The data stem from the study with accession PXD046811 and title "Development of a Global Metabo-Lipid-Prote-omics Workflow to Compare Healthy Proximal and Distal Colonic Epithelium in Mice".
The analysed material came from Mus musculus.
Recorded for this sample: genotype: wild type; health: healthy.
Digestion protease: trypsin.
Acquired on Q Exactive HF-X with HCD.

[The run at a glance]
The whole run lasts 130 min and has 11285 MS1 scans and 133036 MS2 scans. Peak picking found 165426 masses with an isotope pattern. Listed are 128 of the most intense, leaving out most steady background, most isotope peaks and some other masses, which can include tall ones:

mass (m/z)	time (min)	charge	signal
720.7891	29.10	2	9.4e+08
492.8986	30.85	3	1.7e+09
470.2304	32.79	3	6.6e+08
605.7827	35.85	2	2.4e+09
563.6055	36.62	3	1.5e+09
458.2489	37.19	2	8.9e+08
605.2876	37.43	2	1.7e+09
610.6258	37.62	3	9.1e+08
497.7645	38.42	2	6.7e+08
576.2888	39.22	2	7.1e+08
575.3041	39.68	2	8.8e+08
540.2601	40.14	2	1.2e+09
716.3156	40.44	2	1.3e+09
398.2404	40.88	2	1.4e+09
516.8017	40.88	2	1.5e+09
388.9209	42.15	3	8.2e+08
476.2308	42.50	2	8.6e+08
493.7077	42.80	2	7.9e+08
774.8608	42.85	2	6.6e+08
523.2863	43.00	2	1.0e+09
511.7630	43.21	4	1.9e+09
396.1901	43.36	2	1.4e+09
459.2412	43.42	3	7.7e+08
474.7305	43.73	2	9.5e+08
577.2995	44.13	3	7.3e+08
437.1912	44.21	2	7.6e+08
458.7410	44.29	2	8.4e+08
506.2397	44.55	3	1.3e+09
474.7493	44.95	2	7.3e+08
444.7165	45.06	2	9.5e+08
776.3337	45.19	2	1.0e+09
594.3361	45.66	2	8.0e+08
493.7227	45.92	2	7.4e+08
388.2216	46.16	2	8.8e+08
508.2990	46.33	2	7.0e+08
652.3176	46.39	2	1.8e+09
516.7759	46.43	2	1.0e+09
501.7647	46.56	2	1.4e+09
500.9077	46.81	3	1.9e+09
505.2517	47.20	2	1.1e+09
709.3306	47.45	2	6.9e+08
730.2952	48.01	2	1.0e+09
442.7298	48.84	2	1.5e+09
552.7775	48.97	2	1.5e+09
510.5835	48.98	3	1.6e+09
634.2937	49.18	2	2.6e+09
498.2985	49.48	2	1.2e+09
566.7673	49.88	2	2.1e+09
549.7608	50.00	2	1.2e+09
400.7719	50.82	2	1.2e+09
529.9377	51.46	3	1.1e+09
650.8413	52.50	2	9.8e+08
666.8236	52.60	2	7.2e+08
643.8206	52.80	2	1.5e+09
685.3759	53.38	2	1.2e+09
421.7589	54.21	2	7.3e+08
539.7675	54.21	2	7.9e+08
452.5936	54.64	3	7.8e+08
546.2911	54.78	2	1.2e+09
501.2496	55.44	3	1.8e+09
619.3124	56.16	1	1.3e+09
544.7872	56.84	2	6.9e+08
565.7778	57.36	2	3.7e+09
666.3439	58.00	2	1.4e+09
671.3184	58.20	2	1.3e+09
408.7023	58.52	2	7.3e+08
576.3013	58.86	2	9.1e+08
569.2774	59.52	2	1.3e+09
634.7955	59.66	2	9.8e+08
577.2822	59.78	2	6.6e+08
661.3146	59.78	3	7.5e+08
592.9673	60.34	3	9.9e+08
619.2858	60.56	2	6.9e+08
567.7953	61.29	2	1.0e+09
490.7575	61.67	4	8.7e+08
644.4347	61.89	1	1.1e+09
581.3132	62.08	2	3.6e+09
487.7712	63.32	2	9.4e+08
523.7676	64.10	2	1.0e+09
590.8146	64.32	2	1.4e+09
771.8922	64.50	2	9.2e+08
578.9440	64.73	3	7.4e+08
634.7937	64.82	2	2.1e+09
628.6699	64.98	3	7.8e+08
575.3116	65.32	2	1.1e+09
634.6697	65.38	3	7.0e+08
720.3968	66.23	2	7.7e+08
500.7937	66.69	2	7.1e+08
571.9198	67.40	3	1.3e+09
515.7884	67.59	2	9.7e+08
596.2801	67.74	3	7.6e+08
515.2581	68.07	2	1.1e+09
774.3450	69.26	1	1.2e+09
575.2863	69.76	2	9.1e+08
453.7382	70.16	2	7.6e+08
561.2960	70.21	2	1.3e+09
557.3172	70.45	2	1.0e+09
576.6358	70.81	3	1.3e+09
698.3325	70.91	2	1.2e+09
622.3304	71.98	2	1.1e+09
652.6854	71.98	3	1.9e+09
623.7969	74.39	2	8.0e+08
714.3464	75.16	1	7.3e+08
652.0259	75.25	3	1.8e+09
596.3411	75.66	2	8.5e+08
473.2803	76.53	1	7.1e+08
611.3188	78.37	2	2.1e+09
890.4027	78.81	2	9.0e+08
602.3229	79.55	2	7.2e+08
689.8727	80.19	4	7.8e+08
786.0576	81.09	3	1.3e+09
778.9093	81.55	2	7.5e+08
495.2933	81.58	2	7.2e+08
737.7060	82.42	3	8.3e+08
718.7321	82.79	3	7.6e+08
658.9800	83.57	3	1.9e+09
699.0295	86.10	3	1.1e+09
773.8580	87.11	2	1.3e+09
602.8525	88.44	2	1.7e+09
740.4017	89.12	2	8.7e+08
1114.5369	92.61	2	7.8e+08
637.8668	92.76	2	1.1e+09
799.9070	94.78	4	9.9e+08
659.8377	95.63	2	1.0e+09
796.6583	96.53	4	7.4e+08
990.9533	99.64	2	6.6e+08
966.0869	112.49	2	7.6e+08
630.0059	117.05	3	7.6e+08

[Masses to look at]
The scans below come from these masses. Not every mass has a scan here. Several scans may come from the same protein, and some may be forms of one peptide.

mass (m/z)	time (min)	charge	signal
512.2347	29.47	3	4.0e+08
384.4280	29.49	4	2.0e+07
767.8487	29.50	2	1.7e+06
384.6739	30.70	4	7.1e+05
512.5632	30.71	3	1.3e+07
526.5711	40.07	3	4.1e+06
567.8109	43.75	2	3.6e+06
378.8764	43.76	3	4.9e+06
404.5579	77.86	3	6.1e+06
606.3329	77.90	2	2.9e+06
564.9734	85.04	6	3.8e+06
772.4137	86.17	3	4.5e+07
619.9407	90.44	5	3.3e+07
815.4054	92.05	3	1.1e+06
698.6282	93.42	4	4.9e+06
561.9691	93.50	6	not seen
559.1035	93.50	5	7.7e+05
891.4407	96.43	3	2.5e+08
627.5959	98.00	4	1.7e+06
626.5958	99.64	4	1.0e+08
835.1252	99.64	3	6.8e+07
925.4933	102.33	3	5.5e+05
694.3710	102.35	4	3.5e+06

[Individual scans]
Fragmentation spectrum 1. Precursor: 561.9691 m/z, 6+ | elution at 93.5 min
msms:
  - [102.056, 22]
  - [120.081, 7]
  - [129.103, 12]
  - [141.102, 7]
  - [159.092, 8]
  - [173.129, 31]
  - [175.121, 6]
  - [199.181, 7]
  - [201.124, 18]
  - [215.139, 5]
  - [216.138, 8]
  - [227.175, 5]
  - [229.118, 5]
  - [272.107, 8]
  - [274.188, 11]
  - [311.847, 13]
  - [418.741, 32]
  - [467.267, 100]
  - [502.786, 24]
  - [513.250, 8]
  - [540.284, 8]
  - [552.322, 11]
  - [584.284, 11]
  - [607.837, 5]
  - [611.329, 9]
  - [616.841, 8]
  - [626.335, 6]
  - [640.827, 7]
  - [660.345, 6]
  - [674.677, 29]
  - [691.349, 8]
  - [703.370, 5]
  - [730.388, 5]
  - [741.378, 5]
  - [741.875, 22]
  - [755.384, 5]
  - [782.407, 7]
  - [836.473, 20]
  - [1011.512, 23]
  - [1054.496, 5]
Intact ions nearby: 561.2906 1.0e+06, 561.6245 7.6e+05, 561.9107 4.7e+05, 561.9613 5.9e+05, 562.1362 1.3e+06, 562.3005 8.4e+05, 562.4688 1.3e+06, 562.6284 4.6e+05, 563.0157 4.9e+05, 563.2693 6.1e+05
Proposed peptides:
#1 C[Pyro-carbamidomethyl]KAAVLWELHKPFTIEDIEVAPPKAHEVR, 70%
Ions assigned: 467.267 -> y8^2 | 418.741 -> y7^2 | 674.677 -> b17^3 | 502.786 -> y9^2 | 1011.512 -> b17^2 | 102.056 -> Imm-E | 836.473 -> y7 | 201.124 -> internal DI-CO | 311.847 -> y8^3 | 274.188 -> y2 | 552.322 -> y10^2 | 611.329 -> y5 | 272.107 -> b2 | 513.250 -> b5 | 159.092 -> Imm-W | 540.284 -> y4 | 616.841 -> y11^2 | 782.407 -> b13^2 | 120.081 -> Imm-F | 175.121 -> y1 | 660.345 -> b11^2 | 626.335 -> b6 | 215.139 -> internal TI | 607.837 -> y11-H2O^2 | 229.118 -> internal DI | 755.384 -> b19^3

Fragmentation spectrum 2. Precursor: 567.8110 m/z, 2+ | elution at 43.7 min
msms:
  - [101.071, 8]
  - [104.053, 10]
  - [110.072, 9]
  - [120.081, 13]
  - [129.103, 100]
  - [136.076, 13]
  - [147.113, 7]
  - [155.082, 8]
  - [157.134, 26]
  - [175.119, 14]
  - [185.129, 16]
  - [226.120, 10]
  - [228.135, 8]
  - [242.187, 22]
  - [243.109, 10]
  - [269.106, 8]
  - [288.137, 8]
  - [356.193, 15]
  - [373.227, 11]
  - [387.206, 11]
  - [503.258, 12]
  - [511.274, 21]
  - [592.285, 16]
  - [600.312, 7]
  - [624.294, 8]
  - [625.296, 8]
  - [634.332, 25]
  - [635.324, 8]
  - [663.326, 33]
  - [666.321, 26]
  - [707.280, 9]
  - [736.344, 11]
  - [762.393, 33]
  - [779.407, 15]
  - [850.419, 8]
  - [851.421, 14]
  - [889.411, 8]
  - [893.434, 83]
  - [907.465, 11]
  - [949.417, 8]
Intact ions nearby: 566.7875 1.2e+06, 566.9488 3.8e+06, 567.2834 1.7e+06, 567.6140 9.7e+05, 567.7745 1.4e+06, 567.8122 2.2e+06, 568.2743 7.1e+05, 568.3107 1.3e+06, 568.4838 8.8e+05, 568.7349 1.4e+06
Proposed peptides:
#1 IKMVATGVC[Carbamidomethyl]R, 99%
Ions assigned: 893.434 -> y8 | 762.393 -> y7 | 663.326 -> y6 | 242.187 -> b2 | 511.274 -> y9^2 | 592.285 -> y5 | 175.119 -> y1 | 373.227 -> b3 | 104.053 -> Imm-M | 288.137 -> y5-NH3^2
Looks chimeric with: INQLYEQAR [z=2] - 228.135 -> b2 | 356.193 -> b3 | 503.258 -> y4 | 666.321 -> y5 | 779.407 -> y6 | 907.465 -> y7

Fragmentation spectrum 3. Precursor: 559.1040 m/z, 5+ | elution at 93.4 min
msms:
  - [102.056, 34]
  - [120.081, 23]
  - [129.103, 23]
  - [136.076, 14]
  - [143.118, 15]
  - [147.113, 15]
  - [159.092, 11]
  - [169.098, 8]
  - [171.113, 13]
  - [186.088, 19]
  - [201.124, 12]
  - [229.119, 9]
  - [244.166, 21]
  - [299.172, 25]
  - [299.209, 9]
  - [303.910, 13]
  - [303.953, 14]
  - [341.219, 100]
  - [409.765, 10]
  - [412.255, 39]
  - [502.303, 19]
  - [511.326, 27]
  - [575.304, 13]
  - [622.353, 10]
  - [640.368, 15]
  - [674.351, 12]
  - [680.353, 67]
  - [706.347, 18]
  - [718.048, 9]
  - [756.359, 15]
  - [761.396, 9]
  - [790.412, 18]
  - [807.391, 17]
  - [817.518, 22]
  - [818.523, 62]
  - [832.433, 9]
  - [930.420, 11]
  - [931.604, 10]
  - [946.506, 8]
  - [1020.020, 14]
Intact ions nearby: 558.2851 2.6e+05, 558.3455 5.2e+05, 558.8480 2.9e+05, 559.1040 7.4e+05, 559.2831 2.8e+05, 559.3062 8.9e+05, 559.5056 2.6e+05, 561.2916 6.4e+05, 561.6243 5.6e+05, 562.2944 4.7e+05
Proposed peptides:
#1 C[Carbamidomethyl]KAAVLWELHKPFTIEDIEVAPPK, 90%
Ions assigned: 341.219 -> y3 | 680.353 -> b17^3 | 412.255 -> y4 | 102.056 -> Imm-E | 511.326 -> y5 | 120.081 -> Imm-F | 129.103 -> y1-H2O | 244.166 -> y2 | 640.368 -> y6 | 147.113 -> y1 | 1020.020 -> b17^2 | 171.113 -> y3^2 | 201.124 -> internal DI-CO | 159.092 -> Imm-W | 622.353 -> y6-H2O | 718.048 -> b18^3 | 229.119 -> internal DI | 169.098 -> internal AP

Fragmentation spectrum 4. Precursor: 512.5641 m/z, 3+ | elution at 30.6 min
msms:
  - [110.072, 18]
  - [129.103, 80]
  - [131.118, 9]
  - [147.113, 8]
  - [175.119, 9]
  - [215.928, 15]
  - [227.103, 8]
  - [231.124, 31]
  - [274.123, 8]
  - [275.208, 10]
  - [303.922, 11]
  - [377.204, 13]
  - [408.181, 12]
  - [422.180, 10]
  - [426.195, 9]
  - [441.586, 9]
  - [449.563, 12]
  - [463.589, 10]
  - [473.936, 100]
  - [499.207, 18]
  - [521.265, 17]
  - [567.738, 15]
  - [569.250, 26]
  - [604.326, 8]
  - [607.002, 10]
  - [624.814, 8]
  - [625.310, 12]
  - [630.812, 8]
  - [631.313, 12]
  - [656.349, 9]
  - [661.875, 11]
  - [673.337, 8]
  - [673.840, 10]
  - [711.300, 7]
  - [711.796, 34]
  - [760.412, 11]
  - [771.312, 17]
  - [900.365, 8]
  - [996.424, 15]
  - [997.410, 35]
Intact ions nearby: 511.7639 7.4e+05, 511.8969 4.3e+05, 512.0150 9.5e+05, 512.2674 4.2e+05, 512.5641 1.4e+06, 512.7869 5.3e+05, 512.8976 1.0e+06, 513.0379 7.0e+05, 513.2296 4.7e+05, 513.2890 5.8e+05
Proposed peptides:
#1 IC[Carbamidomethyl]KHPESN[Deamidated]FC[Carbamidomethyl]SR, 98%
Ions assigned: 997.410 -> y8 | 711.796 -> y11^2 | 569.250 -> y4 | 110.072 -> Imm-H | 499.207 -> y8^2 | 771.312 -> y6 | 521.265 -> b4-H2O | 567.738 -> y9^2 | 422.180 -> y3 | 175.119 -> y1 | 426.195 -> internal C[Carbamidomethyl]KH | 274.123 -> b2 | 900.365 -> y7

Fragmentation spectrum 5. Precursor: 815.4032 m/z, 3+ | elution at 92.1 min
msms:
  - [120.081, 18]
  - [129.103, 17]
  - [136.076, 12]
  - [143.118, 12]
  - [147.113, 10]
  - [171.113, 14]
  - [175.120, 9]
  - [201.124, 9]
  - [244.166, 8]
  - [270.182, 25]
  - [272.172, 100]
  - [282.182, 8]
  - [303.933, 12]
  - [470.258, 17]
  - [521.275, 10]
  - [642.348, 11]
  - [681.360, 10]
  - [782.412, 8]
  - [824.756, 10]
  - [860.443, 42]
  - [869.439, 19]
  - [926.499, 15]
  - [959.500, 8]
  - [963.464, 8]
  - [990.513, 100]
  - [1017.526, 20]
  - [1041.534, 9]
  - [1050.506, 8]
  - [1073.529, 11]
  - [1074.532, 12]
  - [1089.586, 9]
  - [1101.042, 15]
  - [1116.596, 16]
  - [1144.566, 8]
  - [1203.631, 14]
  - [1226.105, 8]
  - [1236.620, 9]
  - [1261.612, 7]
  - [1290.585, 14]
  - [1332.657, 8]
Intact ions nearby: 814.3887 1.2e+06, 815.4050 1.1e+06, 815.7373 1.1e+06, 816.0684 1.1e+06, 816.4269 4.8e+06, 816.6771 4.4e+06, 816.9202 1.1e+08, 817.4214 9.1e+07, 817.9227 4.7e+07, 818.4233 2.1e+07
Proposed peptides:
#1 GASPLDKVC[Carbamidomethyl]LIGC[Carbamidomethyl]GFSTGYGSAVK, 90%
Ions assigned: 869.439 -> y9 | 120.081 -> Imm-F | 129.103 -> y1-H2O | 1290.585 -> y13 | 136.076 -> Imm-Y | 1074.532 -> y11 13C | 1073.529 -> y11 | 521.275 -> b10^2 | 147.113 -> y1 | 681.360 -> y7 | 1041.534 -> b10 | 782.412 -> y8

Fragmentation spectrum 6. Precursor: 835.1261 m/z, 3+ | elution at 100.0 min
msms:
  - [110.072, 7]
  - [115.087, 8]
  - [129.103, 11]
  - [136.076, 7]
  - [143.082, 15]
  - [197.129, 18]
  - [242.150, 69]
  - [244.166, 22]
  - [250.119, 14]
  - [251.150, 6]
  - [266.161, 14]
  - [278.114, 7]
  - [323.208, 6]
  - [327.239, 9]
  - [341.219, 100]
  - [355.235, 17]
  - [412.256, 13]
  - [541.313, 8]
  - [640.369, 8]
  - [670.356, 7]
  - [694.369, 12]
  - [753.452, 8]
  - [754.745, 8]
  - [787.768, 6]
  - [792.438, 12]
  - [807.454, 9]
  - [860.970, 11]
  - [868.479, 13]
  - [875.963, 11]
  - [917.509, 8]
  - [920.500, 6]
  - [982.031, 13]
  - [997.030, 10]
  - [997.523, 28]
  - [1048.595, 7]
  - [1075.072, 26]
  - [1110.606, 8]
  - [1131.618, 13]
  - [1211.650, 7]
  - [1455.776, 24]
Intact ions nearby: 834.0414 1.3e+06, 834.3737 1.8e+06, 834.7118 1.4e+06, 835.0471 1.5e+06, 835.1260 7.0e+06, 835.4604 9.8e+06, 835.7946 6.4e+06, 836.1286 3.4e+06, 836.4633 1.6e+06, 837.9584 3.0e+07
Against scan 3, this peptide measures about 288.13 Da lighter. Shared peaks include that scan's y2, y3, y4 and y6. Shifted by that mass, divided by the ion's charge: scan 3's b17^2 to 875.963 (b15^2 here).
Proposed peptides:
#1 AAVLWELHKPFTIEDIEVAPPK, 99%
Ions assigned: 341.219 -> y3 | 242.150 -> b3 | 997.523 -> y9 | 1075.072 -> y18^2 | 1455.776 -> y13 | 244.166 -> y2 | 355.235 -> b4 | 143.082 -> b2 | 266.161 -> internal HK | 412.256 -> y4 | 1131.618 -> y19^2 | 868.479 -> y8 | 982.031 -> y17^2 | 792.438 -> y14^2 | 860.970 -> y15^2 | 129.103 -> y1-H2O | 875.963 -> b15^2 | 997.030 -> b17^2 | 327.239 -> a4 | 541.313 -> b5 | 753.452 -> y7 | 917.509 -> y16^2 | 115.087 -> a2 | 640.369 -> y6 | 1110.606 -> y10 | 754.745 -> y19^3 | 1048.595 -> b9 | 1211.650 -> y11 | 110.072 -> Imm-H | 670.356 -> b6 | 251.150 -> internal LH | 323.208 -> y3-H2O | 787.768 -> y20^3 | 920.500 -> b8

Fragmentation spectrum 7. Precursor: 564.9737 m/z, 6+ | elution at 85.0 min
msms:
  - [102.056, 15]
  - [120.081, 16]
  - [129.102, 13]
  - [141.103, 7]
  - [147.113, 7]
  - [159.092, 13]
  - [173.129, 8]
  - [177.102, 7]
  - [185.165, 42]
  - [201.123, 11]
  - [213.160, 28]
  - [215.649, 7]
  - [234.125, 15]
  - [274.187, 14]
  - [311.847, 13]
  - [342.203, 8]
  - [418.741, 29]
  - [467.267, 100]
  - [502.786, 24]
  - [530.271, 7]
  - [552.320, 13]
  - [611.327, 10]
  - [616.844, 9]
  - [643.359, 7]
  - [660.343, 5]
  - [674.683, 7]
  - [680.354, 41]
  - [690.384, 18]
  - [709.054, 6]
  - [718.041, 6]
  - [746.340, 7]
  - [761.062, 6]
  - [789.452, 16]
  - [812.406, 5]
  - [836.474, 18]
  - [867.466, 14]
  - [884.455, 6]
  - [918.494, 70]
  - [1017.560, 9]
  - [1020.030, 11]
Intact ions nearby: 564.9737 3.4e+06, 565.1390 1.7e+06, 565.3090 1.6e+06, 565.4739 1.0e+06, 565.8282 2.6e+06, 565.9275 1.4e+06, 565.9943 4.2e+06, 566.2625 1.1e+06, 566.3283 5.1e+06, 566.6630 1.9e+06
Proposed peptides:
#1 C[Carbamidomethyl]KAAVLWELHKPFTIEDIEVAPPKAHEVR selected as M+1, 90%
Ions assigned: 467.267 -> y8^2 | 185.165 -> internal VL-CO | 680.354 -> b17^3 | 418.741 -> y7^2 | 213.160 -> internal VL | 502.786 -> y9^2 | 836.474 -> y7 | 120.081 -> Imm-F | 102.056 -> Imm-E | 274.187 -> y2 | 159.092 -> Imm-W | 552.320 -> y10^2 | 311.847 -> y8^3 | 1020.030 -> b17^2 | 611.327 -> y5 | 616.844 -> y11^2 | 342.203 -> internal IEV | 643.359 -> b6 | 530.271 -> b5 | 761.062 -> b19^3 | 718.041 -> b18^3 | 812.406 -> b7-NH3 | 660.343 -> internal PPKAHE

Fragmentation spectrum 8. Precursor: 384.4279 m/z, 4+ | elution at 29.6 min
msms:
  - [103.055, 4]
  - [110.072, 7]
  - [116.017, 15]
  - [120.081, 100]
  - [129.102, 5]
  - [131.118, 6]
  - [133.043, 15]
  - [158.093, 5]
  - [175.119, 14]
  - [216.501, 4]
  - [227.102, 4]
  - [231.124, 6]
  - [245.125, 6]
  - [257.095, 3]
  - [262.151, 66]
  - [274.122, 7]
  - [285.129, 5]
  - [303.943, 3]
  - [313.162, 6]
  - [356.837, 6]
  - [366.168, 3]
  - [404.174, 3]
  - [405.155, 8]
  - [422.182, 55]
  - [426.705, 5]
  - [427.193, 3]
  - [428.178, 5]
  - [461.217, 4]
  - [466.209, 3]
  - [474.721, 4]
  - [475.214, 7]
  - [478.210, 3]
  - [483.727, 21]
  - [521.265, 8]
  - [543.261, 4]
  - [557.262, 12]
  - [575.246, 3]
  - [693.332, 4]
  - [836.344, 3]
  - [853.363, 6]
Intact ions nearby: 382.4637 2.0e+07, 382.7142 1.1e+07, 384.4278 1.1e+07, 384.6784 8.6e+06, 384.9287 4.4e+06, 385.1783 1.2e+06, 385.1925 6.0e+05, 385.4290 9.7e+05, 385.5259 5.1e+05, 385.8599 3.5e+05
Compared with scan 4, the neutral mass is about 0.99 Da lighter. The peaks in common include scan 4's b2, y1 and y3.
Proposed peptides:
#1 IC[Carbamidomethyl]KHPESNFC[Carbamidomethyl]SR, 99%
Ions assigned: 120.081 -> Imm-F | 262.151 -> y2 | 422.182 -> y3 | 483.727 -> b8^2 | 133.043 -> Imm-C(cam) | 175.119 -> y1 | 557.262 -> b9^2 | 521.265 -> b4-H2O | 405.155 -> y3-NH3 | 274.122 -> b2 | 475.214 -> b8-NH3^2 | 110.072 -> Imm-H | 245.125 -> y2-NH3 | 285.129 -> y4^2 | 158.093 -> y1-NH3 | 428.178 -> internal PESN | 426.705 -> b7^2 | 474.721 -> b8-H2O^2 | 227.102 -> internal PE | 575.246 -> internal PESNF | 404.174 -> y3-H2O

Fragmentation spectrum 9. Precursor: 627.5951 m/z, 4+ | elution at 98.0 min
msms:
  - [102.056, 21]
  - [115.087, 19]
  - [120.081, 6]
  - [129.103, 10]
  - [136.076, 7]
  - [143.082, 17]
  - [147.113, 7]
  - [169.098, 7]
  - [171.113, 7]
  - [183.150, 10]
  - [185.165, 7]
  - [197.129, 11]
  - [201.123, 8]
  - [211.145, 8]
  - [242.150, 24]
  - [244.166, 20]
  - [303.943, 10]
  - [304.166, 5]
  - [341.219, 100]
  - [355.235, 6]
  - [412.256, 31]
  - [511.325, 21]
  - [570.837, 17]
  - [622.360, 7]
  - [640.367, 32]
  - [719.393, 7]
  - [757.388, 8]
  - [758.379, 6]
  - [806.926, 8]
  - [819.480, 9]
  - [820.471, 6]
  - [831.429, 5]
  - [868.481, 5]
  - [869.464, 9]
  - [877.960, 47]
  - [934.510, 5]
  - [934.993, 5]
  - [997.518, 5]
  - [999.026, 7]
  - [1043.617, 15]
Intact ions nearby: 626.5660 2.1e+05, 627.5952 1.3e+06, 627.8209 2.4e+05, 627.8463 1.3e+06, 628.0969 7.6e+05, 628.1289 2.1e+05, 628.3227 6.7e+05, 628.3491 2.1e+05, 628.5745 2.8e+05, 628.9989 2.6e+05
Relative to scan 6, this peptide measures about 3.99 Da heavier. Recurring here: that scan's b3, b4, y2, y3, y4, y6, y8 and y9. Moved by the same mass, divided by the ion's charge: that scan's b15^2 to 877.960, b17^2 to 999.026.
Proposed peptides:
#1 AAVLW[Trp->Kynurenin]ELHKPFTIEDIEVAPPK, 80%
Ions assigned: 341.219 -> y3 | 877.960 -> b15^2 | 640.367 -> y6 | 412.256 -> y4 | 242.150 -> b3 | 511.325 -> y5 | 102.056 -> Imm-E | 244.166 -> y2 | 115.087 -> a2 | 143.082 -> b2 | 129.103 -> y1-H2O | 147.113 -> y1 | 999.026 -> b17^2 | 719.393 -> y13-H2O^2 | 622.360 -> y6-H2O | 171.113 -> y3^2 | 169.098 -> internal AP | 355.235 -> b4 | 120.081 -> Imm-F | 304.166 -> internal LW[Trp->Kynurenin] | 868.481 -> y8 | 997.518 -> y9 | 934.510 -> b16^2

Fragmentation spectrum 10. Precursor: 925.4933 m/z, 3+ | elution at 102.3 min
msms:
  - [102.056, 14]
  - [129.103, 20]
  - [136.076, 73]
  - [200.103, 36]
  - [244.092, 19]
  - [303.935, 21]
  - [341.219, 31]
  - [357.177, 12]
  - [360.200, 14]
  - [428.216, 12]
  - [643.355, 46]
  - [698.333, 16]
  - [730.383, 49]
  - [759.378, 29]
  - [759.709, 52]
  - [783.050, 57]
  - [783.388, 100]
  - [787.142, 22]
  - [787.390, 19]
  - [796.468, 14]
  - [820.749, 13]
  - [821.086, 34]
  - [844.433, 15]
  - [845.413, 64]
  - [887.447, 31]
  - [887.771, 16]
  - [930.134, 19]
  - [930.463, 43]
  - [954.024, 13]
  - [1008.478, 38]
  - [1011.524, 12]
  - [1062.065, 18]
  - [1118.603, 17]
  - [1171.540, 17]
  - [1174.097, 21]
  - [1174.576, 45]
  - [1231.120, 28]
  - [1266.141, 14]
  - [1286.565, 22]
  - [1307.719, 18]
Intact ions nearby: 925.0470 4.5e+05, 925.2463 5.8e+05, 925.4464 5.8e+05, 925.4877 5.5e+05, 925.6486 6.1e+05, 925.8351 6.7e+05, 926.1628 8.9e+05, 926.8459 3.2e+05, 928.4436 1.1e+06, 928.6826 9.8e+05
Proposed peptides: none found

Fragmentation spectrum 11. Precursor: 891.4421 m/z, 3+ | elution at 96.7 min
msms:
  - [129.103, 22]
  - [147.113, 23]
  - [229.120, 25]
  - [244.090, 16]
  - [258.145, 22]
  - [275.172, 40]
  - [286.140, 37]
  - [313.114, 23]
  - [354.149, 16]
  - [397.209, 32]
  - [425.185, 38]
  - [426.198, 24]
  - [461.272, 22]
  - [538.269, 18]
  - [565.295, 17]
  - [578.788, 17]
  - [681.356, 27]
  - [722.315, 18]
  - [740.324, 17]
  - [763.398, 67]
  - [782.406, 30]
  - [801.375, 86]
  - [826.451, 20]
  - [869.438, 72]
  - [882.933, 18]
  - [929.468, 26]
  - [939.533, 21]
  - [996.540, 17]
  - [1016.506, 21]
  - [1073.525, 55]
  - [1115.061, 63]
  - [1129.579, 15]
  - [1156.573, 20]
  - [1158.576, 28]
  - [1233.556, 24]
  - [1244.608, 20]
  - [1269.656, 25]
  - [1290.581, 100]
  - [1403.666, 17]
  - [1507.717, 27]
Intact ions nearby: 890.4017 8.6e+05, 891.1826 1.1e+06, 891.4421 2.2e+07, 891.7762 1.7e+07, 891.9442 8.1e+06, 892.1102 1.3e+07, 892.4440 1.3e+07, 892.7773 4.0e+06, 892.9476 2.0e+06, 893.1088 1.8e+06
Compared with scan 5, this peptide measures about 228.12 Da heavier. The peaks in common include scan 5's y1, y7, y8, y9, y11 and y13. Shifted by that mass: that scan's b10 to 1269.656 (b12 here).
Proposed peptides:
#1 IDGASPLDKVC[Carbamidomethyl]LIGC[Carbamidomethyl]GFSTGYGSAVK, 99%
Ions assigned: 1290.581 -> y13 | 869.438 -> y9 | 1115.061 -> y21^2 | 1073.525 -> y11 | 286.140 -> b3 | 782.406 -> y8 | 1158.576 -> y22^2 | 681.356 -> y7 | 229.120 -> b2 | 1269.656 -> b12 | 426.198 -> b5-H2O | 1233.556 -> y12 | 147.113 -> y1 | 129.103 -> y1-H2O | 258.145 -> a3 | 461.272 -> y5 | 1016.506 -> y10 | 1156.573 -> b11 | 996.540 -> b10 | 1403.666 -> y14 | 578.788 -> b11^2

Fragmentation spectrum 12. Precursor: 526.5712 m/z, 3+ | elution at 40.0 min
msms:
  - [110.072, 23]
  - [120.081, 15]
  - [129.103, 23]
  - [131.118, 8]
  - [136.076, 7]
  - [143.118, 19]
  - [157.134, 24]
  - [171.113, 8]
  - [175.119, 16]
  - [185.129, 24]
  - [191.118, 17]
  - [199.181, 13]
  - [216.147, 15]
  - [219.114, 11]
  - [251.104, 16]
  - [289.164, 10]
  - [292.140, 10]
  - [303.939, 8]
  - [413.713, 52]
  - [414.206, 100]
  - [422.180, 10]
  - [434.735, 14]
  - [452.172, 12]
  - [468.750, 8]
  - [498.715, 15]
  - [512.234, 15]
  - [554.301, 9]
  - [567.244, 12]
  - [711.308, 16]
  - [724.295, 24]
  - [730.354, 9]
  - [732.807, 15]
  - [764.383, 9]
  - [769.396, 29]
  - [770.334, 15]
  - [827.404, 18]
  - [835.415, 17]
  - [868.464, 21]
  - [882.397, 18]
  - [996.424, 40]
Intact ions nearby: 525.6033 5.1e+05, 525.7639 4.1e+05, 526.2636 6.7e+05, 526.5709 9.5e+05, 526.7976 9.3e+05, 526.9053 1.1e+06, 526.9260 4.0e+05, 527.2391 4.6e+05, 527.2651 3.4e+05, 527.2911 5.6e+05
Proposed peptides:
#1 [Carbamyl]-IC[Carbamidomethyl]KHPESNFC[Carbamidomethyl]SR, 60%
#2 IC[Carbamidomethyl]K[Carbamyl]HPESNFC[Carbamidomethyl]SR, 25%
Ions assigned for the first candidate: 996.424 -> y8 | 110.072 -> Imm-H | 129.103 -> a1 | 711.308 -> y11^2 | 175.119 -> y1 | 120.081 -> Imm-F | 498.715 -> y8^2 | 770.334 -> y6 | 567.244 -> y9^2 | 422.180 -> y3

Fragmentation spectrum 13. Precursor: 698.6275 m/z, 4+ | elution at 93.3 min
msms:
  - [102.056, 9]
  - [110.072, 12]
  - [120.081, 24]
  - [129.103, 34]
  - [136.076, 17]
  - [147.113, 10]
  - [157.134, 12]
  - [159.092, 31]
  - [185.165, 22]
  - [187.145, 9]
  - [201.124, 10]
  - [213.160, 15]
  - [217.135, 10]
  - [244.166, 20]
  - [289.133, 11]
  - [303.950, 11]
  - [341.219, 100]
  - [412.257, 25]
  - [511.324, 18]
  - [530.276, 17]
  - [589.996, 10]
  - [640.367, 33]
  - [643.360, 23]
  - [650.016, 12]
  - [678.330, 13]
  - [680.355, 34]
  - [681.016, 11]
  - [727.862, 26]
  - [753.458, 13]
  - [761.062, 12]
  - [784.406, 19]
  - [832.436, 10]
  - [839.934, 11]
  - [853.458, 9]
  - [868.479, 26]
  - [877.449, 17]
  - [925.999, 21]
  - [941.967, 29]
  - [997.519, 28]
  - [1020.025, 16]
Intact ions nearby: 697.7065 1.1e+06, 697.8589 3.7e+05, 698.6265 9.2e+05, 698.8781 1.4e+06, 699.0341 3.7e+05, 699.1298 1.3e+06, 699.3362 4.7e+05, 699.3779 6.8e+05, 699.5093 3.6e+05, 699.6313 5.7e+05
The same neutral mass as scan 3, at another charge and at about the same time. Shared peaks include scan 3's b17^2, b17^3, y1, y2, y3, y4, y5 and y6.
Proposed peptides:
#1 C[Carbamidomethyl]KAAVLWELHKPFTIEDIEVAPPK, 99%
Ions assigned: 341.219 -> y3 | 680.355 -> b17^3 | 129.103 -> y1-H2O | 640.367 -> y6 | 159.092 -> Imm-W | 997.519 -> y9 | 868.479 -> y8 | 412.257 -> y4 | 120.081 -> Imm-F | 643.360 -> b6 | 185.165 -> internal VL-CO | 244.166 -> y2 | 511.324 -> y5 | 530.276 -> b5 | 1020.025 -> b17^2 | 213.160 -> internal VL | 753.458 -> y7 | 761.062 -> b19^3 | 110.072 -> Imm-H | 289.133 -> b2 | 147.113 -> y1 | 832.436 -> b14-H2O^2 | 102.056 -> Imm-E

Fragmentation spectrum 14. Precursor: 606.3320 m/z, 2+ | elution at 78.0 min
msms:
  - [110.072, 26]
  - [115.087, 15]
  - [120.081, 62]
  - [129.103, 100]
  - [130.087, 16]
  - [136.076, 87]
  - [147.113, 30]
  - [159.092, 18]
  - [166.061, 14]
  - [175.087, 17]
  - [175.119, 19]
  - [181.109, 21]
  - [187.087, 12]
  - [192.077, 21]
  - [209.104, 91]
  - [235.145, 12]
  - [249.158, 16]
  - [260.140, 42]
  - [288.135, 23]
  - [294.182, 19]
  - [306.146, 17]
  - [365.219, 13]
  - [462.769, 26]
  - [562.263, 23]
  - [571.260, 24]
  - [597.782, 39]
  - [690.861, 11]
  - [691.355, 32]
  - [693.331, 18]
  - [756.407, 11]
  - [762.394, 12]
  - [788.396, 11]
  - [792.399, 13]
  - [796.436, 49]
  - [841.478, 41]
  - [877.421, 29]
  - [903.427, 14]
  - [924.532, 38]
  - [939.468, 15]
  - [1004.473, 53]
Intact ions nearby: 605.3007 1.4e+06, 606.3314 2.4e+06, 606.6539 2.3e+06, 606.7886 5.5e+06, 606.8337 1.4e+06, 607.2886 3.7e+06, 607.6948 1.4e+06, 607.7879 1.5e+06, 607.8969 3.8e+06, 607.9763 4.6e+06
Proposed peptides:
#1 TWKGAIFGGFK, 90%
Ions assigned: 129.103 -> y1-H2O | 120.081 -> Imm-F | 796.436 -> y8 | 260.140 -> a2 | 924.532 -> y9 | 147.113 -> y1 | 462.769 -> y9^2 | 288.135 -> b2 | 294.182 -> y2 | 159.092 -> Imm-W | 130.087 -> y1-NH3

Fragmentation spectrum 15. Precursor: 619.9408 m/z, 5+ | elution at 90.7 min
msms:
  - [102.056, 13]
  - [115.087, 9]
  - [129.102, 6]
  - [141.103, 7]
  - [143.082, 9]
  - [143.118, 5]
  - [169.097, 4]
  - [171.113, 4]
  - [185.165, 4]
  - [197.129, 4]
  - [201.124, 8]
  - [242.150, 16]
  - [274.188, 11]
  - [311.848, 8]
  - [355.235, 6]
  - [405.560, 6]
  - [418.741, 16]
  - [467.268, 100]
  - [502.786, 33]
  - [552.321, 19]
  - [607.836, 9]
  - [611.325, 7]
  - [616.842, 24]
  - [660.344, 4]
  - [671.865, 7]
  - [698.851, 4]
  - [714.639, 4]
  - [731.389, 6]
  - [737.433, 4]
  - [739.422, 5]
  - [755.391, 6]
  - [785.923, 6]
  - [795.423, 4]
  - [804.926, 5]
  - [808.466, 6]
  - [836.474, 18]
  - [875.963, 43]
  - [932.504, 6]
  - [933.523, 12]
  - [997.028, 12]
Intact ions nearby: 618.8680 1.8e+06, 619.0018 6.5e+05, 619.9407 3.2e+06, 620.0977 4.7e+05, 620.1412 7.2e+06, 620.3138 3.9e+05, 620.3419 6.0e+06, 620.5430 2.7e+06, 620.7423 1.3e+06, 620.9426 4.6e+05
Compared with scan 6, the neutral mass is about 592.31 Da heavier. Shared peaks include scan 6's b2, b3, b4, b15^2 and b17^2. Shifted by that mass: that scan's y2 to 836.474 (y7 here), y3 to 933.523 (y8 here).
Proposed peptides:
#1 AAVLWELHKPFTIEDIEVAPPKAHEVR, 99%
Ions assigned: 467.268 -> y8^2 | 875.963 -> b15^2 | 502.786 -> y9^2 | 616.842 -> y11^2 | 552.321 -> y10^2 | 836.474 -> y7 | 242.150 -> b3 | 418.741 -> y7^2 | 102.056 -> Imm-E | 933.523 -> y8 | 997.028 -> b17^2 | 274.188 -> y2 | 115.087 -> a2 | 607.836 -> y11-H2O^2 | 143.082 -> b2 | 311.848 -> y8^3 | 141.103 -> internal AP-CO | 611.325 -> y5 | 932.504 -> b16^2 | 355.235 -> b4 | 143.118 -> internal AV-CO | 739.422 -> y6 | 795.423 -> y14^2 | 171.113 -> internal AV | 169.097 -> internal AP | 660.344 -> internal PPKAHE

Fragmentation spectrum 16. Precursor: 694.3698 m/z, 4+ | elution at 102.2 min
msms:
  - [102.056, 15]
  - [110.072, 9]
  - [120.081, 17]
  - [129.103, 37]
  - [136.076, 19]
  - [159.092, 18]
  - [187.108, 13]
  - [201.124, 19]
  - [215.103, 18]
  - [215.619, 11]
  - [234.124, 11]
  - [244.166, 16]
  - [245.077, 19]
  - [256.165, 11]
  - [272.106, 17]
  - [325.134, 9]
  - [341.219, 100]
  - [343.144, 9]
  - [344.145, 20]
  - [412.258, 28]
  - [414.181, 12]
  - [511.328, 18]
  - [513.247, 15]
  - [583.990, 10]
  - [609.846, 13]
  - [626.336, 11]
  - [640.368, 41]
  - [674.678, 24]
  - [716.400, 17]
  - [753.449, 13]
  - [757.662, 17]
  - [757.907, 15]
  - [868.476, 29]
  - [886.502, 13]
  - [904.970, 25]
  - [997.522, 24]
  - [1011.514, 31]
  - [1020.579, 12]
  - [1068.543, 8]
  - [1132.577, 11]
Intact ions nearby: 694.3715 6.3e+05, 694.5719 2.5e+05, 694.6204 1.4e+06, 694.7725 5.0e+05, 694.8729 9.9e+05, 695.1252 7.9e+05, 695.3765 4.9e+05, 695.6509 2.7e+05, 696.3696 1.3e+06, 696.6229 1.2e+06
Relative to scan 13, this peptide measures about 17.03 Da lighter. Recurring here: that scan's y2, y3, y4, y5, y6, y7, y8 and y9. Shifted by that mass, divided by the ion's charge: that scan's b2 to 272.106, b5 to 513.247, b6 to 626.336, b17^2 to 1011.514, b17^3 to 674.678.
Proposed peptides:
#1 C[Pyro-carbamidomethyl]KAAVLWELHKPFTIEDIEVAPPK, 75%
Ions assigned: 341.219 -> y3 | 640.368 -> y6 | 129.103 -> y1-H2O | 1011.514 -> b17^2 | 868.476 -> y8 | 412.258 -> y4 | 997.522 -> y9 | 674.678 -> b17^3 | 245.077 -> internal ED | 511.328 -> y5 | 159.092 -> Imm-W | 120.081 -> Imm-F | 272.106 -> b2 | 244.166 -> y2 | 513.247 -> b5 | 102.056 -> Imm-E | 753.449 -> y7 | 414.181 -> b4 | 1132.577 -> b19^2 | 626.336 -> b6 | 256.165 -> y5^2 | 343.144 -> b3 | 110.072 -> Imm-H | 325.134 -> b3-H2O

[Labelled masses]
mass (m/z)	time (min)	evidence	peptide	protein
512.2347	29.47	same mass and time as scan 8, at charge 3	IC[Carbamidomethyl]KHPESNFC[Carbamidomethyl]SR	Adh1
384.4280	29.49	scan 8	IC[Carbamidomethyl]KHPESNFC[Carbamidomethyl]SR	Adh1
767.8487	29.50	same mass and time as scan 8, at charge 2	IC[Carbamidomethyl]KHPESNFC[Carbamidomethyl]SR	Adh1
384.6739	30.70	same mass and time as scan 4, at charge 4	IC[Carbamidomethyl]KHPESN[Deamidated]FC[Carbamidomethyl]SR	Adh1
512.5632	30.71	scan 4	IC[Carbamidomethyl]KHPESN[Deamidated]FC[Carbamidomethyl]SR	Adh1
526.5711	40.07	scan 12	[Carbamyl]-IC[Carbamidomethyl]KHPESNFC[Carbamidomethyl]SR (site uncertain)	Adh1
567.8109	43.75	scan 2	IKMVATGVC[Carbamidomethyl]R	Adh1
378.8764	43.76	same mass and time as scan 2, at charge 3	IKMVATGVC[Carbamidomethyl]R	Adh1
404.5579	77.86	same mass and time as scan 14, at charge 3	TWKGAIFGGFK	Adh1
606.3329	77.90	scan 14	TWKGAIFGGFK	Adh1
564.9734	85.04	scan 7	C[Carbamidomethyl]KAAVLWELHKPFTIEDIEVAPPKAHEVR selected as M+1	Adh1
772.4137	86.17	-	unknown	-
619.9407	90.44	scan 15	AAVLWELHKPFTIEDIEVAPPKAHEVR	Adh1
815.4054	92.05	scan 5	GASPLDKVC[Carbamidomethyl]LIGC[Carbamidomethyl]GFSTGYGSAVK	Adh1
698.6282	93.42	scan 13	C[Carbamidomethyl]KAAVLWELHKPFTIEDIEVAPPK	Adh1
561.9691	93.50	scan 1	C[Pyro-carbamidomethyl]KAAVLWELHKPFTIEDIEVAPPKAHEVR (uncertain)	Adh1, if the peptide is right
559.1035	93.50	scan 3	C[Carbamidomethyl]KAAVLWELHKPFTIEDIEVAPPK	Adh1
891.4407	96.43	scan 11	IDGASPLDKVC[Carbamidomethyl]LIGC[Carbamidomethyl]GFSTGYGSAVK	Adh1
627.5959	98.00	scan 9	AAVLW[Trp->Kynurenin]ELHKPFTIEDIEVAPPK (uncertain)	Adh1, if the peptide is right
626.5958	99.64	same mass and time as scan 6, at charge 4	AAVLWELHKPFTIEDIEVAPPK	Adh1
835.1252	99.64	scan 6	AAVLWELHKPFTIEDIEVAPPK	Adh1
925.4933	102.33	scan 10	unknown	-
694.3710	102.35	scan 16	C[Pyro-carbamidomethyl]KAAVLWELHKPFTIEDIEVAPPK (uncertain)	Adh1, if the peptide is right

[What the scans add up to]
- Scans 2, 3, 4, 5, 6, 7, 8, 11, 12, 13, 14 and 15: 9 peptides of Alcohol dehydrogenase 1 (Adh1, P00329). These scans cover residues 10-48, 103-114, 161-186 and 314-324 of its 375 residues. Scans 1, 9 and 16 may belong here too.